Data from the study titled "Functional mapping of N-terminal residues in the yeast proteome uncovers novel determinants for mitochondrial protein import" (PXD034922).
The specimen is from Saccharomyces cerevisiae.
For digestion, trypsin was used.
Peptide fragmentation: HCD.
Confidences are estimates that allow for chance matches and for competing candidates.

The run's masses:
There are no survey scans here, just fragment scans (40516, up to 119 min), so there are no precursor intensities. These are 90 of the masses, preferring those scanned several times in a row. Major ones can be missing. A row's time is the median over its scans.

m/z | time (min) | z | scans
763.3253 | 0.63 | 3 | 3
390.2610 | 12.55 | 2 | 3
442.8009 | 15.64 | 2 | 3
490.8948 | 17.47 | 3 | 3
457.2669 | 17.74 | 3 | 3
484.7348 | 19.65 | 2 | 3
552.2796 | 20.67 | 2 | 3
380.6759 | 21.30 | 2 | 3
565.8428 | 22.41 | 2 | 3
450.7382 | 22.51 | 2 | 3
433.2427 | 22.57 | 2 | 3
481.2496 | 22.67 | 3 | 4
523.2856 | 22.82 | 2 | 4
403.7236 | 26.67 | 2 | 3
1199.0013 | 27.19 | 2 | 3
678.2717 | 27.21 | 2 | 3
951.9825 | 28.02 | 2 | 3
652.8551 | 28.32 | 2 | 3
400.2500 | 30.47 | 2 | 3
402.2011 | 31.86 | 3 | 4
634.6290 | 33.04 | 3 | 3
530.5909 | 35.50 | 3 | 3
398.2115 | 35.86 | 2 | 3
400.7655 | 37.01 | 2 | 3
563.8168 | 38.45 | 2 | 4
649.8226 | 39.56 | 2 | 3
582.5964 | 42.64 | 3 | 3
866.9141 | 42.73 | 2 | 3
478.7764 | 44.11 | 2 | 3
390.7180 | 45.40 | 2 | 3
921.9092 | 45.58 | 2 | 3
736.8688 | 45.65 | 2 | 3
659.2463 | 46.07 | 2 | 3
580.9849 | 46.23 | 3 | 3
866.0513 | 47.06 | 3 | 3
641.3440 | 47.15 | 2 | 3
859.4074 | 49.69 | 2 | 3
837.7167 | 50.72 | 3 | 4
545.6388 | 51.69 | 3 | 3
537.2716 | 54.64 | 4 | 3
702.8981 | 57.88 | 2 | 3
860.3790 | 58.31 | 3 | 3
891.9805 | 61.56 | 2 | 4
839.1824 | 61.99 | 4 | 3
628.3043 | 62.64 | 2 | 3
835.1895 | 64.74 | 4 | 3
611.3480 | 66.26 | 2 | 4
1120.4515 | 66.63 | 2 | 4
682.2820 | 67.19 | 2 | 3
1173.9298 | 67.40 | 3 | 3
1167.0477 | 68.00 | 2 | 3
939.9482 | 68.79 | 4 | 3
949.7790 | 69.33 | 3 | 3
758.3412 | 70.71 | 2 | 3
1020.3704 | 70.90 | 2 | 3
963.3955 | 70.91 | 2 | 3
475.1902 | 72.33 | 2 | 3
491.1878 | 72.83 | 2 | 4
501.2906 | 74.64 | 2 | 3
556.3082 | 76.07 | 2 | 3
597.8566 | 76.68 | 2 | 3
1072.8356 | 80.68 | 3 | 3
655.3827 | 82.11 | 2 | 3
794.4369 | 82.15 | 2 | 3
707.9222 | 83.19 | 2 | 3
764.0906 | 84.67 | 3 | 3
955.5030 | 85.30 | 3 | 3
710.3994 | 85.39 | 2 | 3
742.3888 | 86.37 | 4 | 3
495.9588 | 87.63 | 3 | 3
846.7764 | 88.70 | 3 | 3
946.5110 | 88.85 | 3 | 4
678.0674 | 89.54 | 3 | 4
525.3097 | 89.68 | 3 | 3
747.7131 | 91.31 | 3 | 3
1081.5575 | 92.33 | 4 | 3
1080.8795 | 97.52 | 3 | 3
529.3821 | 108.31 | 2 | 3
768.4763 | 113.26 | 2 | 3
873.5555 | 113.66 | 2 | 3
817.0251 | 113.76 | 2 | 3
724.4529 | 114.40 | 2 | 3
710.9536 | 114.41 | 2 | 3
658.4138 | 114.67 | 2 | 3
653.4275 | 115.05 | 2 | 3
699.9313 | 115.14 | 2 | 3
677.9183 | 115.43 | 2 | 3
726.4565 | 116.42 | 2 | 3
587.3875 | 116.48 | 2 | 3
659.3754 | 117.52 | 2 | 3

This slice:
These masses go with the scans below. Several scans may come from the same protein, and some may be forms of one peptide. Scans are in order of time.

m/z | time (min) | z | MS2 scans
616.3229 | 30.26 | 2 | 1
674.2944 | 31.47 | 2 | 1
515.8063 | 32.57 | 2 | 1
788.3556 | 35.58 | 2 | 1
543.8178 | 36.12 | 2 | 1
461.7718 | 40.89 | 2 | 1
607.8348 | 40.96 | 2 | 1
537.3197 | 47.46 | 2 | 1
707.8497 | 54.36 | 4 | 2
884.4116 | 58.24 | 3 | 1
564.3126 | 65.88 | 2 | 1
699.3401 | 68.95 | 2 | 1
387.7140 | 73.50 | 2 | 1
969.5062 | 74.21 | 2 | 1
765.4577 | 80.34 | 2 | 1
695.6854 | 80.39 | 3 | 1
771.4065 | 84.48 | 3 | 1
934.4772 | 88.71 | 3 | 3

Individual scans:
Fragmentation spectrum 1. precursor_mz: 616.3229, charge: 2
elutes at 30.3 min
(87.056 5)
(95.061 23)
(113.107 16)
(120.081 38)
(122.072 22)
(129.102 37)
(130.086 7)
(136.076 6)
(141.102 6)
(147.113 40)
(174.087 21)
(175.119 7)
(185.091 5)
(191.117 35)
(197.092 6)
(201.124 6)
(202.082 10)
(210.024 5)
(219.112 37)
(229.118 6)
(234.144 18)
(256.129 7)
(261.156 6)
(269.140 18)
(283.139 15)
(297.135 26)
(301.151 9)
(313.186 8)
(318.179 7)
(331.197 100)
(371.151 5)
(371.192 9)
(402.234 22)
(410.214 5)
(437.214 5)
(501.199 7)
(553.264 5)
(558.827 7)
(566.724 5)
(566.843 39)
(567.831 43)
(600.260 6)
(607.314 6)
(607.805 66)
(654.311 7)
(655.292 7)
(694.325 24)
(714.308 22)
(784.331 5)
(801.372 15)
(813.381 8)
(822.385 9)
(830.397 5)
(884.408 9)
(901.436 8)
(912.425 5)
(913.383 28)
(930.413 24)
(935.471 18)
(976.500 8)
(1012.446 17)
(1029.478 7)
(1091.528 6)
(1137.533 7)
Suggested sequence: no confident match

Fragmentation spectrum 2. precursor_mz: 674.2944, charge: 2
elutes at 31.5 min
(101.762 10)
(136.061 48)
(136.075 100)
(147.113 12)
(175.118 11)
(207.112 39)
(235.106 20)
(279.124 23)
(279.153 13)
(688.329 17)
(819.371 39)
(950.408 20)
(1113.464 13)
Suggested sequence: YAYMMNSQSPR (99%)
Marked peaks:
(101.762 10) none
(136.061 48) none
(136.075 100) imm(Y)
(147.113 12) none
(175.118 11) y1
(207.112 39) a2
(235.106 20) b2
(279.124 23) none
(279.153 13) none
(688.329 17) y6
(819.371 39) y7
(950.408 20) y8
(1113.464 13) y9

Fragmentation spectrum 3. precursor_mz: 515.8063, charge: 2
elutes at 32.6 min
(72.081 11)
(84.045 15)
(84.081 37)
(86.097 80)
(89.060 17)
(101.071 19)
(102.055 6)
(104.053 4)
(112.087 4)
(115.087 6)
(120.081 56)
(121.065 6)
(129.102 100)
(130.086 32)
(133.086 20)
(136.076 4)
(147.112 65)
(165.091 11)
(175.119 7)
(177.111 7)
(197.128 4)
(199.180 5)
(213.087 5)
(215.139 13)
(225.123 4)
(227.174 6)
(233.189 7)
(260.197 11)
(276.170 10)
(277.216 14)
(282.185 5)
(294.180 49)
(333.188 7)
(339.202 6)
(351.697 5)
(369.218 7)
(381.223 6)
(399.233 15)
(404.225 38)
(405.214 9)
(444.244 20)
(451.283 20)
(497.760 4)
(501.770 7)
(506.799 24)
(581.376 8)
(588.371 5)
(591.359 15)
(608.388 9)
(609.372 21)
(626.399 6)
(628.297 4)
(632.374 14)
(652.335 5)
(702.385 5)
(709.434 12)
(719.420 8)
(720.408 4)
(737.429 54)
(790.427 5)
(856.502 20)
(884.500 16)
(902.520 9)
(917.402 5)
Suggested sequence: ELRPLQFK (99%)
Marked peaks:
(72.081 11) none
(84.045 15) imm(E-H2O)
(84.081 37) imm(K-NH3)
(86.097 80) imm(L/I)
(89.060 17) none
(101.071 19) imm(Q)
(102.055 6) a1
(104.053 4) none
(112.087 4) imm(R-NH3)
(115.087 6) none
(120.081 56) imm(F)
(121.065 6) none
(129.102 100) y1-H2O
(130.086 32) y1-NH3
(133.086 20) none
(136.076 4) none
(147.112 65) y1
(165.091 11) none
(175.119 7) none
(177.111 7) none
(197.128 4) none
(199.180 5) none
(213.087 5) none
(215.139 13) a2
(225.123 4) b2-H2O
(227.174 6) none
(233.189 7) none
(260.197 11) none
(276.170 10) y2-H2O
(277.216 14) none
(282.185 5) none
(294.180 49) y2
(333.188 7) none
(339.202 6) int PLQ
(351.697 5) none
(369.218 7) b6²⁺
(381.223 6) b3-H2O
(399.233 15) b3
(404.225 38) none
(405.214 9) y3-NH3
(444.244 20) none
(451.283 20) y7²⁺
(497.760 4) none
(501.770 7) none
(506.799 24) precursor-H2O²⁺
(581.376 8) a5
(588.371 5) none
(591.359 15) b5-H2O
(608.388 9) none
(609.372 21) b5
(626.399 6) none
(628.297 4) none
(632.374 14) y5
(652.335 5) none
(702.385 5) none
(709.434 12) a6
(719.420 8) b6-H2O
(720.408 4) b6-NH3
(737.429 54) b6
(790.427 5) none
(856.502 20) a7
(884.500 16) b7
(902.520 9) none
(917.402 5) none

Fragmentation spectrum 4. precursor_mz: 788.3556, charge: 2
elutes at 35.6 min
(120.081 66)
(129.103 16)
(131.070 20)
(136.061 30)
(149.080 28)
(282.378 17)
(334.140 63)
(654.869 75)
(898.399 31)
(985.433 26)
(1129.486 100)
Suggested sequence: GEFLGSSSSNNSSFR (90%)
Marked peaks:
(120.081 66) imm(F)
(129.103 16) none
(131.070 20) none
(136.061 30) none
(149.080 28) none
(282.378 17) none
(334.140 63) b3
(654.869 75) none
(898.399 31) y8
(985.433 26) y9
(1129.486 100) y11

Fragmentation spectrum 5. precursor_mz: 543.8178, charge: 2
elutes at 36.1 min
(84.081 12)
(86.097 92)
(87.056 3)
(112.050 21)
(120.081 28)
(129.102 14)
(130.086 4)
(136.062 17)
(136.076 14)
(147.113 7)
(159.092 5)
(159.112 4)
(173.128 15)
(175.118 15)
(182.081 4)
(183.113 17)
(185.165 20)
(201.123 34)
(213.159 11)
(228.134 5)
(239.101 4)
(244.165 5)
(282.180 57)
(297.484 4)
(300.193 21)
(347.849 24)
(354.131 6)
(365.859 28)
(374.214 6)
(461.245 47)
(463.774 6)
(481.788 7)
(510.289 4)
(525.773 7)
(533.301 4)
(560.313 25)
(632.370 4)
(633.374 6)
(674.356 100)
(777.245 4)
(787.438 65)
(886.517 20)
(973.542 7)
Suggested sequence: LSVSKAGAPTR (90%)
Marked peaks:
(84.081 12) imm(K-NH3)
(86.097 92) imm(L/I)
(87.056 3) none
(112.050 21) none
(120.081 28) none
(129.102 14) none
(130.086 4) none
(136.062 17) none
(136.076 14) none
(147.113 7) none
(159.092 5) none
(159.112 4) none
(173.128 15) a2
(175.118 15) y1
(182.081 4) none
(183.113 17) b2-H2O
(185.165 20) none
(201.123 34) b2
(213.159 11) none
(228.134 5) none
(239.101 4) none
(244.165 5) none
(282.180 57) b3-H2O
(297.484 4) none
(300.193 21) b3
(347.849 24) none
(354.131 6) none
(365.859 28) none
(374.214 6) none
(461.245 47) none
(463.774 6) none
(481.788 7) none
(510.289 4) none
(525.773 7) none
(533.301 4) none
(560.313 25) none
(632.370 4) none
(633.374 6) none
(674.356 100) none
(777.245 4) none
(787.438 65) y8
(886.517 20) y9
(973.542 7) y10

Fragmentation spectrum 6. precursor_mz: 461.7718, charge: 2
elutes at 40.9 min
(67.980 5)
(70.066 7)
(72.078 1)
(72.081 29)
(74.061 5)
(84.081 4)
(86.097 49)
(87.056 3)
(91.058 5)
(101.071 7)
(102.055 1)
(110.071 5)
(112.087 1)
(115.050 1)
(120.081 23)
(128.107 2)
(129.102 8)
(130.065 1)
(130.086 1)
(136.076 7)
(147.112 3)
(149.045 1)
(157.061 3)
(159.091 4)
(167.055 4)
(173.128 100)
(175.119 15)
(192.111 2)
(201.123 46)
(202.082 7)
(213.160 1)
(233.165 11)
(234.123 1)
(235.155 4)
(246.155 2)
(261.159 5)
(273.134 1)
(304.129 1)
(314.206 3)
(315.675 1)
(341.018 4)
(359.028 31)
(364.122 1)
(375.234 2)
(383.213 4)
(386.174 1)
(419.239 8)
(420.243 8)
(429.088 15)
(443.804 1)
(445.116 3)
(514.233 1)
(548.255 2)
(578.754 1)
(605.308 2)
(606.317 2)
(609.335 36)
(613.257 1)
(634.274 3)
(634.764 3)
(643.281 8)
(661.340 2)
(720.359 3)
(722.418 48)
Suggested sequence: TVIFSSIR (95%)
Marked peaks:
(67.980 5) none
(70.066 7) none
(72.078 1) none
(72.081 29) imm(V)
(74.061 5) a1
(84.081 4) none
(86.097 49) imm(L/I)
(87.056 3) none
(91.058 5) none
(101.071 7) none
(102.055 1) none
(110.071 5) none
(112.087 1) imm(R-NH3)
(115.050 1) none
(120.081 23) imm(F)
(128.107 2) none
(129.102 8) none
(130.065 1) none
(130.086 1) none
(136.076 7) none
(147.112 3) none
(149.045 1) none
(157.061 3) none
(159.091 4) none
(167.055 4) none
(173.128 100) a2
(175.119 15) y1
(192.111 2) none
(201.123 46) b2
(202.082 7) none
(213.160 1) int VI
(233.165 11) int IF-CO
(234.123 1) none
(235.155 4) none
(246.155 2) none
(261.159 5) int IF
(273.134 1) none
(304.129 1) none
(314.206 3) b3
(315.675 1) none
(341.018 4) none
(359.028 31) none
(364.122 1) none
(375.234 2) y3
(383.213 4) none
(386.174 1) none
(419.239 8) none
(420.243 8) none
(429.088 15) none
(443.804 1) none
(445.116 3) none
(514.233 1) none
(548.255 2) none
(578.754 1) none
(605.308 2) none
(606.317 2) none
(609.335 36) y5
(613.257 1) none
(634.274 3) none
(634.764 3) none
(643.281 8) none
(661.340 2) none
(720.359 3) none
(722.418 48) y6

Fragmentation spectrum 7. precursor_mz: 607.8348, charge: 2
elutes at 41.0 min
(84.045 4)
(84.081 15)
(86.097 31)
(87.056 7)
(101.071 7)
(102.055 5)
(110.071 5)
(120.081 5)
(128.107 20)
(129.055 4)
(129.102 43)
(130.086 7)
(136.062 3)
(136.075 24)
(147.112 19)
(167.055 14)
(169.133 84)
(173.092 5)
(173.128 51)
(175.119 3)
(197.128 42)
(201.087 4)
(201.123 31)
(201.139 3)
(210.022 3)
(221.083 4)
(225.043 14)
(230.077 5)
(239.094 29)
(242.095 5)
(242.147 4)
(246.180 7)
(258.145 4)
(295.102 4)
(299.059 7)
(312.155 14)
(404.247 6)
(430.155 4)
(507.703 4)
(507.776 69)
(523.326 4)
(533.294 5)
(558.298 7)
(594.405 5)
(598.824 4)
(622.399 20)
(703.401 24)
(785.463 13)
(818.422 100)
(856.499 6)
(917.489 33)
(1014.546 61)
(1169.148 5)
Suggested sequence: VTPVDGLEGTVK (99%)
Marked peaks:
(84.045 4) imm(E-H2O)
(84.081 15) imm(K-NH3)
(86.097 31) imm(L/I)
(87.056 7) none
(101.071 7) none
(102.055 5) imm(E)
(110.071 5) none
(120.081 5) none
(128.107 20) none
(129.055 4) none
(129.102 43) y1-H2O
(130.086 7) y1-NH3
(136.062 3) none
(136.075 24) none
(147.112 19) y1
(167.055 14) none
(169.133 84) int PV-CO
(173.092 5) none
(173.128 51) a2
(175.119 3) none
(197.128 42) int PV
(201.087 4) none
(201.123 31) b2
(201.139 3) none
(210.022 3) none
(221.083 4) none
(225.043 14) none
(230.077 5) none
(239.094 29) none
(242.095 5) none
(242.147 4) none
(246.180 7) y2
(258.145 4) int GTV
(295.102 4) none
(299.059 7) none
(312.155 14) int PVD
(404.247 6) y4
(430.155 4) none
(507.703 4) none
(507.776 69) y10²⁺
(523.326 4) none
(533.294 5) y5
(558.298 7) y11²⁺
(594.405 5) none
(598.824 4) precursor-H2O²⁺
(622.399 20) none
(703.401 24) y7
(785.463 13) none
(818.422 100) y8
(856.499 6) none
(917.489 33) y9
(1014.546 61) y10
(1169.148 5) none

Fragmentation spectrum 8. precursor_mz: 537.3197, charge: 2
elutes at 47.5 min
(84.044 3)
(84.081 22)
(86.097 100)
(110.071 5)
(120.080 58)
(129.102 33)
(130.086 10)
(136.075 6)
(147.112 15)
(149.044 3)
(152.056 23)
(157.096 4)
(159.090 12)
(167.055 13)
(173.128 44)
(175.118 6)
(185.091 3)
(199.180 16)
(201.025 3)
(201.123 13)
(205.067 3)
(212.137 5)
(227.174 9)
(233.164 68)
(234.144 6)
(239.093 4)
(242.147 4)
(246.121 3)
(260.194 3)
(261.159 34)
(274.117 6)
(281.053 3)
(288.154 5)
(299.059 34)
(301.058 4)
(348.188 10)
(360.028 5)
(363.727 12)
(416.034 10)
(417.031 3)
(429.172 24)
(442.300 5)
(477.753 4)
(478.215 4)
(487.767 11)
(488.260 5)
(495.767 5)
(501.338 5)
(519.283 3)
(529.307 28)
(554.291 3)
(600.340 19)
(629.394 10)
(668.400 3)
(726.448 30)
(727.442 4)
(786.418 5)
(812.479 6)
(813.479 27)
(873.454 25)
Suggested sequence: FLSPGAAGLIK (99%)
Marked peaks:
(84.044 3) none
(84.081 22) imm(K-NH3)
(86.097 100) imm(L/I)
(110.071 5) none
(120.080 58) imm(F)
(129.102 33) y1-H2O
(130.086 10) y1-NH3
(136.075 6) none
(147.112 15) y1
(149.044 3) none
(152.056 23) none
(157.096 4) int SP-CO
(159.090 12) none
(167.055 13) none
(173.128 44) int LS-CO
(175.118 6) none
(185.091 3) int SP
(199.180 16) int LI-CO
(201.025 3) none
(201.123 13) int LS
(205.067 3) none
(212.137 5) none
(227.174 9) int LI
(233.164 68) a2
(234.144 6) none
(239.093 4) none
(242.147 4) int AGL
(246.121 3) none
(260.194 3) y2
(261.159 34) b2
(274.117 6) none
(281.053 3) none
(288.154 5) none
(299.059 34) none
(301.058 4) none
(348.188 10) b3
(360.028 5) none
(363.727 12) y8²⁺
(416.034 10) none
(417.031 3) none
(429.172 24) none
(442.300 5) none
(477.753 4) none
(478.215 4) none
(487.767 11) none
(488.260 5) none
(495.767 5) none
(501.338 5) y5
(519.283 3) none
(529.307 28) none
(554.291 3) none
(600.340 19) none
(629.394 10) y7
(668.400 3) none
(726.448 30) y8
(727.442 4) none
(786.418 5) none
(812.479 6) none
(813.479 27) y9
(873.454 25) none

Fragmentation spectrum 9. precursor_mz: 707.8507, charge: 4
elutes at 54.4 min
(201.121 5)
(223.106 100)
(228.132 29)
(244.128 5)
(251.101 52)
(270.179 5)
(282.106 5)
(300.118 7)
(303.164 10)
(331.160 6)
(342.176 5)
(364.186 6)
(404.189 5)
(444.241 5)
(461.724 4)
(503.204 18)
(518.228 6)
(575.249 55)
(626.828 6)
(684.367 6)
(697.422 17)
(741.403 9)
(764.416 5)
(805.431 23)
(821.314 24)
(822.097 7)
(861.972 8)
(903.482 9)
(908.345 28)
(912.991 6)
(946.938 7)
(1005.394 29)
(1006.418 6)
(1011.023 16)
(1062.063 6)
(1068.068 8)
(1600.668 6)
Suggested sequence: KLELNVVSSPYHLEITPSDMGNNDR (90%)
Marked peaks:
(201.121 5) none
(223.106 100) none
(228.132 29) int LN
(244.128 5) none
(251.101 52) none
(270.179 5) none
(282.106 5) int PSD-H2O
(300.118 7) int PSD
(303.164 10) none
(331.160 6) none
(342.176 5) none
(364.186 6) none
(404.189 5) y3
(444.241 5) none
(461.724 4) none
(503.204 18) y9²⁺
(518.228 6) y4
(575.249 55) y5
(626.828 6) none
(684.367 6) b12²⁺
(697.422 17) b6
(741.403 9) none
(764.416 5) none
(805.431 23) b14²⁺
(821.314 24) y7
(822.097 7) none
(861.972 8) b15²⁺
(903.482 9) b16-H2O²⁺
(908.345 28) y8
(912.991 6) none
(946.938 7) none
(1005.394 29) y9
(1006.418 6) none
(1011.023 16) none
(1062.063 6) b19²⁺
(1068.068 8) none
(1600.668 6) none

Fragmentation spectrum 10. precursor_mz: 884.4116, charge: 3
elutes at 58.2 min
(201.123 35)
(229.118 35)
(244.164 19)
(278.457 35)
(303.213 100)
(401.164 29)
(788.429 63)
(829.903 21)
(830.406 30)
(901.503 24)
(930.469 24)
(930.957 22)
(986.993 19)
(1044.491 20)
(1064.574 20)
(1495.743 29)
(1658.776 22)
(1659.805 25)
Suggested sequence: LDGDYN[Deamidated]NTVYSSEQYIQELDKR (60%) / LDGDYNN[Deamidated]TVYSSEQYIQELDKR (15%) / LDGDYNNTVYSSEQYIQELDKR as its M+1 isotope (10%)
Marked peaks for the first candidate:
(201.123 35) a2
(229.118 35) b2
(244.164 19) none
(278.457 35) none
(303.213 100) y2
(401.164 29) b4
(788.429 63) y6
(829.903 21) y13²⁺
(830.406 30) y13²⁺ iso1
(901.503 24) y7
(930.469 24) none
(930.957 22) none
(986.993 19) y16²⁺
(1044.491 20) y17²⁺
(1064.574 20) y8
(1495.743 29) y12
(1658.776 22) y13
(1659.805 25) none

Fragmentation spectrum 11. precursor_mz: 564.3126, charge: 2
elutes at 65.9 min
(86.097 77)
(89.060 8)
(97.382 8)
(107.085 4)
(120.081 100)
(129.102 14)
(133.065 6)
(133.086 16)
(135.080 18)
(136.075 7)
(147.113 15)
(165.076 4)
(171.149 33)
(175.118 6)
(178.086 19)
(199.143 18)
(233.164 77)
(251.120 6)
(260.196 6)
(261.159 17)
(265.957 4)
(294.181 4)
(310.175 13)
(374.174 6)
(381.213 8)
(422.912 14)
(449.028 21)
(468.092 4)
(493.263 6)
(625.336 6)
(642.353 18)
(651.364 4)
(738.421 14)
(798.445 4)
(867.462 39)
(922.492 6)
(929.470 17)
Suggested sequence: FLELMLAYK (99%)
Marked peaks:
(86.097 77) imm(L/I)
(89.060 8) none
(97.382 8) none
(107.085 4) none
(120.081 100) imm(F)
(129.102 14) y1-H2O
(133.065 6) none
(133.086 16) none
(135.080 18) none
(136.075 7) imm(Y)
(147.113 15) y1
(165.076 4) none
(171.149 33) none
(175.118 6) none
(178.086 19) none
(199.143 18) none
(233.164 77) a2
(251.120 6) none
(260.196 6) none
(261.159 17) b2
(265.957 4) none
(294.181 4) none
(310.175 13) y2
(374.174 6) int ELM
(381.213 8) y3
(422.912 14) none
(449.028 21) none
(468.092 4) none
(493.263 6) none
(625.336 6) y5
(642.353 18) none
(651.364 4) none
(738.421 14) y6
(798.445 4) none
(867.462 39) y7
(922.492 6) none
(929.470 17) none

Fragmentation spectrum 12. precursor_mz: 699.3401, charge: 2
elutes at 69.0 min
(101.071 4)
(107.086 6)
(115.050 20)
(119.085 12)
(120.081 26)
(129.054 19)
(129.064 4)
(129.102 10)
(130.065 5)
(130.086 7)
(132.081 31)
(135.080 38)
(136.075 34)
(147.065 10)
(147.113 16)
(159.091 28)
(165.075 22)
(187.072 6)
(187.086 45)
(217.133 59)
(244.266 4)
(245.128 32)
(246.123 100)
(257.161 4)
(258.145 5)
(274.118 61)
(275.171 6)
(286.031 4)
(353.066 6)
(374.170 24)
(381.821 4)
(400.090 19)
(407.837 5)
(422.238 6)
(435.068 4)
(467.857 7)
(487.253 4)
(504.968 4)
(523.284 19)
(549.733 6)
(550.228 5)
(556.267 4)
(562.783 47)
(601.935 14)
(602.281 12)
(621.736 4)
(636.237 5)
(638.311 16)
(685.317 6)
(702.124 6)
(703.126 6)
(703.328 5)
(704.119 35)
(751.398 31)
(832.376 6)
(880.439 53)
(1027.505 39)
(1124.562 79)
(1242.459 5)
Suggested sequence: SWPFELDTFQK (99%)
Marked peaks:
(101.071 4) imm(Q)
(107.086 6) none
(115.050 20) none
(119.085 12) none
(120.081 26) imm(F)
(129.054 19) none
(129.064 4) none
(129.102 10) y1-H2O
(130.065 5) none
(130.086 7) y1-NH3
(132.081 31) none
(135.080 38) none
(136.075 34) none
(147.065 10) none
(147.113 16) y1
(159.091 28) imm(W)
(165.075 22) none
(187.072 6) none
(187.086 45) none
(217.133 59) int PF-CO
(244.266 4) none
(245.128 32) int PF
(246.123 100) a2
(257.161 4) y2-H2O
(258.145 5) y2-NH3
(274.118 61) b2
(275.171 6) y2
(286.031 4) none
(353.066 6) none
(374.170 24) int PFE
(381.821 4) none
(400.090 19) none
(407.837 5) none
(422.238 6) y3
(435.068 4) none
(467.857 7) none
(487.253 4) int PFEL
(504.968 4) none
(523.284 19) y4
(549.733 6) none
(550.228 5) none
(556.267 4) none
(562.783 47) y9²⁺
(601.935 14) none
(602.281 12) int PFELD
(621.736 4) none
(636.237 5) none
(638.311 16) y5
(685.317 6) none
(702.124 6) none
(703.126 6) none
(703.328 5) int PFELDT
(704.119 35) none
(751.398 31) y6
(832.376 6) none
(880.439 53) y7
(1027.505 39) y8
(1124.562 79) y9
(1242.459 5) none

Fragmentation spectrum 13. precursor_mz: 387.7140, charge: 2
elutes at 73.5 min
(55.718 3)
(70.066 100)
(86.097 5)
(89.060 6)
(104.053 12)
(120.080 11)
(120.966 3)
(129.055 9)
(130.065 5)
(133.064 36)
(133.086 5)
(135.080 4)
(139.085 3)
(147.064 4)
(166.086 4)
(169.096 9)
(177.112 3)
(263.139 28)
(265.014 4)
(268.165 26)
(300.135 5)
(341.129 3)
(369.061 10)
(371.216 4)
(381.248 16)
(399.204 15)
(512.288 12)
Suggested sequence: MPAVLPF (95%)
Marked peaks:
(55.718 3) none
(70.066 100) imm(P)
(86.097 5) imm(L/I)
(89.060 6) none
(104.053 12) imm(M)
(120.080 11) imm(F)
(120.966 3) none
(129.055 9) none
(130.065 5) none
(133.064 36) none
(133.086 5) none
(135.080 4) none
(139.085 3) none
(147.064 4) none
(166.086 4) y1
(169.096 9) int PA
(177.112 3) none
(263.139 28) y2
(265.014 4) none
(268.165 26) int PAV
(300.135 5) b3
(341.129 3) none
(369.061 10) none
(371.216 4) none
(381.248 16) int PAVL
(399.204 15) b4
(512.288 12) b5

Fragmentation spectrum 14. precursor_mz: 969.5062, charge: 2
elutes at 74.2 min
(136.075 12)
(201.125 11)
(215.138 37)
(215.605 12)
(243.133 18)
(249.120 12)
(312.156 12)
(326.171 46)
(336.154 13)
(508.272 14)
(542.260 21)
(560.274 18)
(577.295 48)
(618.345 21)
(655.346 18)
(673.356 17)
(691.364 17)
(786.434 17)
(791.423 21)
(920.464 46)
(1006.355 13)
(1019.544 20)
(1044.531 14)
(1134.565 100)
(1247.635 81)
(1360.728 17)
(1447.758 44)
Suggested sequence: ELTFSLLDVETLNTTNK (99%)
Marked peaks:
(136.075 12) none
(201.125 11) int SL
(215.138 37) a2
(215.605 12) none
(243.133 18) b2
(249.120 12) none
(312.156 12) none
(326.171 46) b3-H2O
(336.154 13) int TFS
(508.272 14) none
(542.260 21) none
(560.274 18) b5-H2O
(577.295 48) y5
(618.345 21) none
(655.346 18) none
(673.356 17) b6-H2O
(691.364 17) b6
(786.434 17) b7-H2O
(791.423 21) y7
(920.464 46) y8
(1006.355 13) none
(1019.544 20) none
(1044.531 14) none
(1134.565 100) y10
(1247.635 81) y11
(1360.728 17) y12
(1447.758 44) y13

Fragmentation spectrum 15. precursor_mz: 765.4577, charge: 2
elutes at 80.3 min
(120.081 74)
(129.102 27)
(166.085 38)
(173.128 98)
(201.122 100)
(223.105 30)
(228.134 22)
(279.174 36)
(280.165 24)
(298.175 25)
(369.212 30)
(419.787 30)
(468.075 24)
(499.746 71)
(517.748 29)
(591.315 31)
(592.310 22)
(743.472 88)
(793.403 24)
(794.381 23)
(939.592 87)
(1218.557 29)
Suggested sequence: KALAIFVPVPSLAGF (90%)
Marked peaks:
(120.081 74) imm(F)
(129.102 27) none
(166.085 38) y1
(173.128 98) none
(201.122 100) none
(223.105 30) y2
(228.134 22) none
(279.174 36) none
(280.165 24) int PSL-H2O
(298.175 25) int PSL
(369.212 30) int PSLA
(419.787 30) none
(468.075 24) none
(499.746 71) none
(517.748 29) none
(591.315 31) y6
(592.310 22) none
(743.472 88) b7
(793.403 24) none
(794.381 23) none
(939.592 87) b9
(1218.557 29) none

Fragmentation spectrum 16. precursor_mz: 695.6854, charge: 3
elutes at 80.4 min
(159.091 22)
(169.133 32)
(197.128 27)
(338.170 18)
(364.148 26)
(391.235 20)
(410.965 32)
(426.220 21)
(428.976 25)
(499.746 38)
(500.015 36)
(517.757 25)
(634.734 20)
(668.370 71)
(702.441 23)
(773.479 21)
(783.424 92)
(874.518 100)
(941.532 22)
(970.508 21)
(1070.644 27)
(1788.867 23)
Suggested sequence: TDFYMEEVPVTAIEVITK (90%)
Marked peaks:
(159.091 22) none
(169.133 32) none
(197.128 27) none
(338.170 18) none
(364.148 26) b3
(391.235 20) none
(410.965 32) none
(426.220 21) none
(428.976 25) none
(499.746 38) none
(500.015 36) none
(517.757 25) none
(634.734 20) none
(668.370 71) none
(702.441 23) y6
(773.479 21) y7
(783.424 92) none
(874.518 100) y8
(941.532 22) none
(970.508 21) none
(1070.644 27) y10
(1788.867 23) none

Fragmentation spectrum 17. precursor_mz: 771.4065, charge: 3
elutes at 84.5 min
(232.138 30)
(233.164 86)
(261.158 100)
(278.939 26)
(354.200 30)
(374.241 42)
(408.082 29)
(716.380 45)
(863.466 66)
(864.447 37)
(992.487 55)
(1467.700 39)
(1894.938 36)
Suggested sequence: FILLSATVPNTYEFANWIGR (90%)
Marked peaks:
(232.138 30) y2
(233.164 86) a2
(261.158 100) b2
(278.939 26) none
(354.200 30) none
(374.241 42) b3
(408.082 29) none
(716.380 45) y6
(863.466 66) none
(864.447 37) none
(992.487 55) y8
(1467.700 39) y12
(1894.938 36) none

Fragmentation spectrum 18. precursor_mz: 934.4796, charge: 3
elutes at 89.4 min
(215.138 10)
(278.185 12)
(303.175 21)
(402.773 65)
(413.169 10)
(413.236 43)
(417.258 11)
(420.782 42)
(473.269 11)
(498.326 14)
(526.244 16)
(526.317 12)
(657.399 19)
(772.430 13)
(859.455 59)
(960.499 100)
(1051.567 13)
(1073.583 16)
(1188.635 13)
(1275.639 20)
Suggested sequence: EIGLLPEDALVNDFSDITSDQLLQR (90%)
Marked peaks:
(215.138 10) a2
(278.185 12) none
(303.175 21) y2
(402.773 65) none
(413.169 10) none
(413.236 43) b4
(417.258 11) none
(420.782 42) none
(473.269 11) none
(498.326 14) a5
(526.244 16) int PEDAL
(526.317 12) b5
(657.399 19) y5
(772.430 13) y6
(859.455 59) y7
(960.499 100) y8
(1051.567 13) b10
(1073.583 16) y9
(1188.635 13) none
(1275.639 20) y11

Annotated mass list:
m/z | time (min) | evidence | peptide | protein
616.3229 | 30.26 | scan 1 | no label | -
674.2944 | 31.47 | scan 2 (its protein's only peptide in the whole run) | YAYMMNSQSPR | POM34 (rests on one peptide)
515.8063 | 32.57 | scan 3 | ELRPLQFK | RPS7A
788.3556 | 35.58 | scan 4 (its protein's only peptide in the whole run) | GEFLGSSSSNNSSFR | RTC1 (rests on one peptide)
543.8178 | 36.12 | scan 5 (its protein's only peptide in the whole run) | LSVSKAGAPTR | PAH1 (rests on one peptide)
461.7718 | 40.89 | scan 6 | TVIFSSIR | SKI2
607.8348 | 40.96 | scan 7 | VTPVDGLEGTVK | LPD1
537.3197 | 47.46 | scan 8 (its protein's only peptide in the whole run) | FLSPGAAGLIK | SNF1 (rests on one peptide)
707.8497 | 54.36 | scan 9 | KLELNVVSSPYHLEITPSDMGNNDR | RFC5
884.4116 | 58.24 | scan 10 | LDGDYN[Deamidated]NTVYSSEQYIQELDKR (uncertain) | SMC3
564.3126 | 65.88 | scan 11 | FLELMLAYK | SKI2
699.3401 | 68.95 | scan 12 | SWPFELDTFQK | SKI2
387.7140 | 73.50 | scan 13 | MPAVLPF | NHP2
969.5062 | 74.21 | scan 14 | ELTFSLLDVETLNTTNK | RFC5
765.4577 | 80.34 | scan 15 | KALAIFVPVPSLAGF | RPS7A
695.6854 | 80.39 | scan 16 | TDFYMEEVPVTAIEVITK | SKI2
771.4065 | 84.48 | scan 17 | FILLSATVPNTYEFANWIGR | SKI2
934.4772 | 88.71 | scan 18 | EIGLLPEDALVNDFSDITSDQLLQR | SMC3

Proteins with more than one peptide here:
- Scans 3 and 15: 2 peptides of Small ribosomal subunit protein eS7A (RPS7A, P26786). These scans cover residues 37-44 and 56-70 of its 190 residues.
- Scans 6, 11, 12, 16 and 17: 5 peptides of Antiviral helicase SKI2 (SKI2, P35207). These scans cover residues 325-335, 471-490, 735-742, 871-879 and 968-985 of its 1287 residues.
- Scans 9 and 14: 2 peptides of Replication factor C subunit 5 (RFC5, P38251). These scans cover residues 82-106 and 302-318 of its 354 residues.
- Scans 10 and 18: 2 peptides of Structural maintenance of chromosomes protein 3 (SMC3, P47037). These scans cover residues 249-270 and 956-980 of its 1230 residues.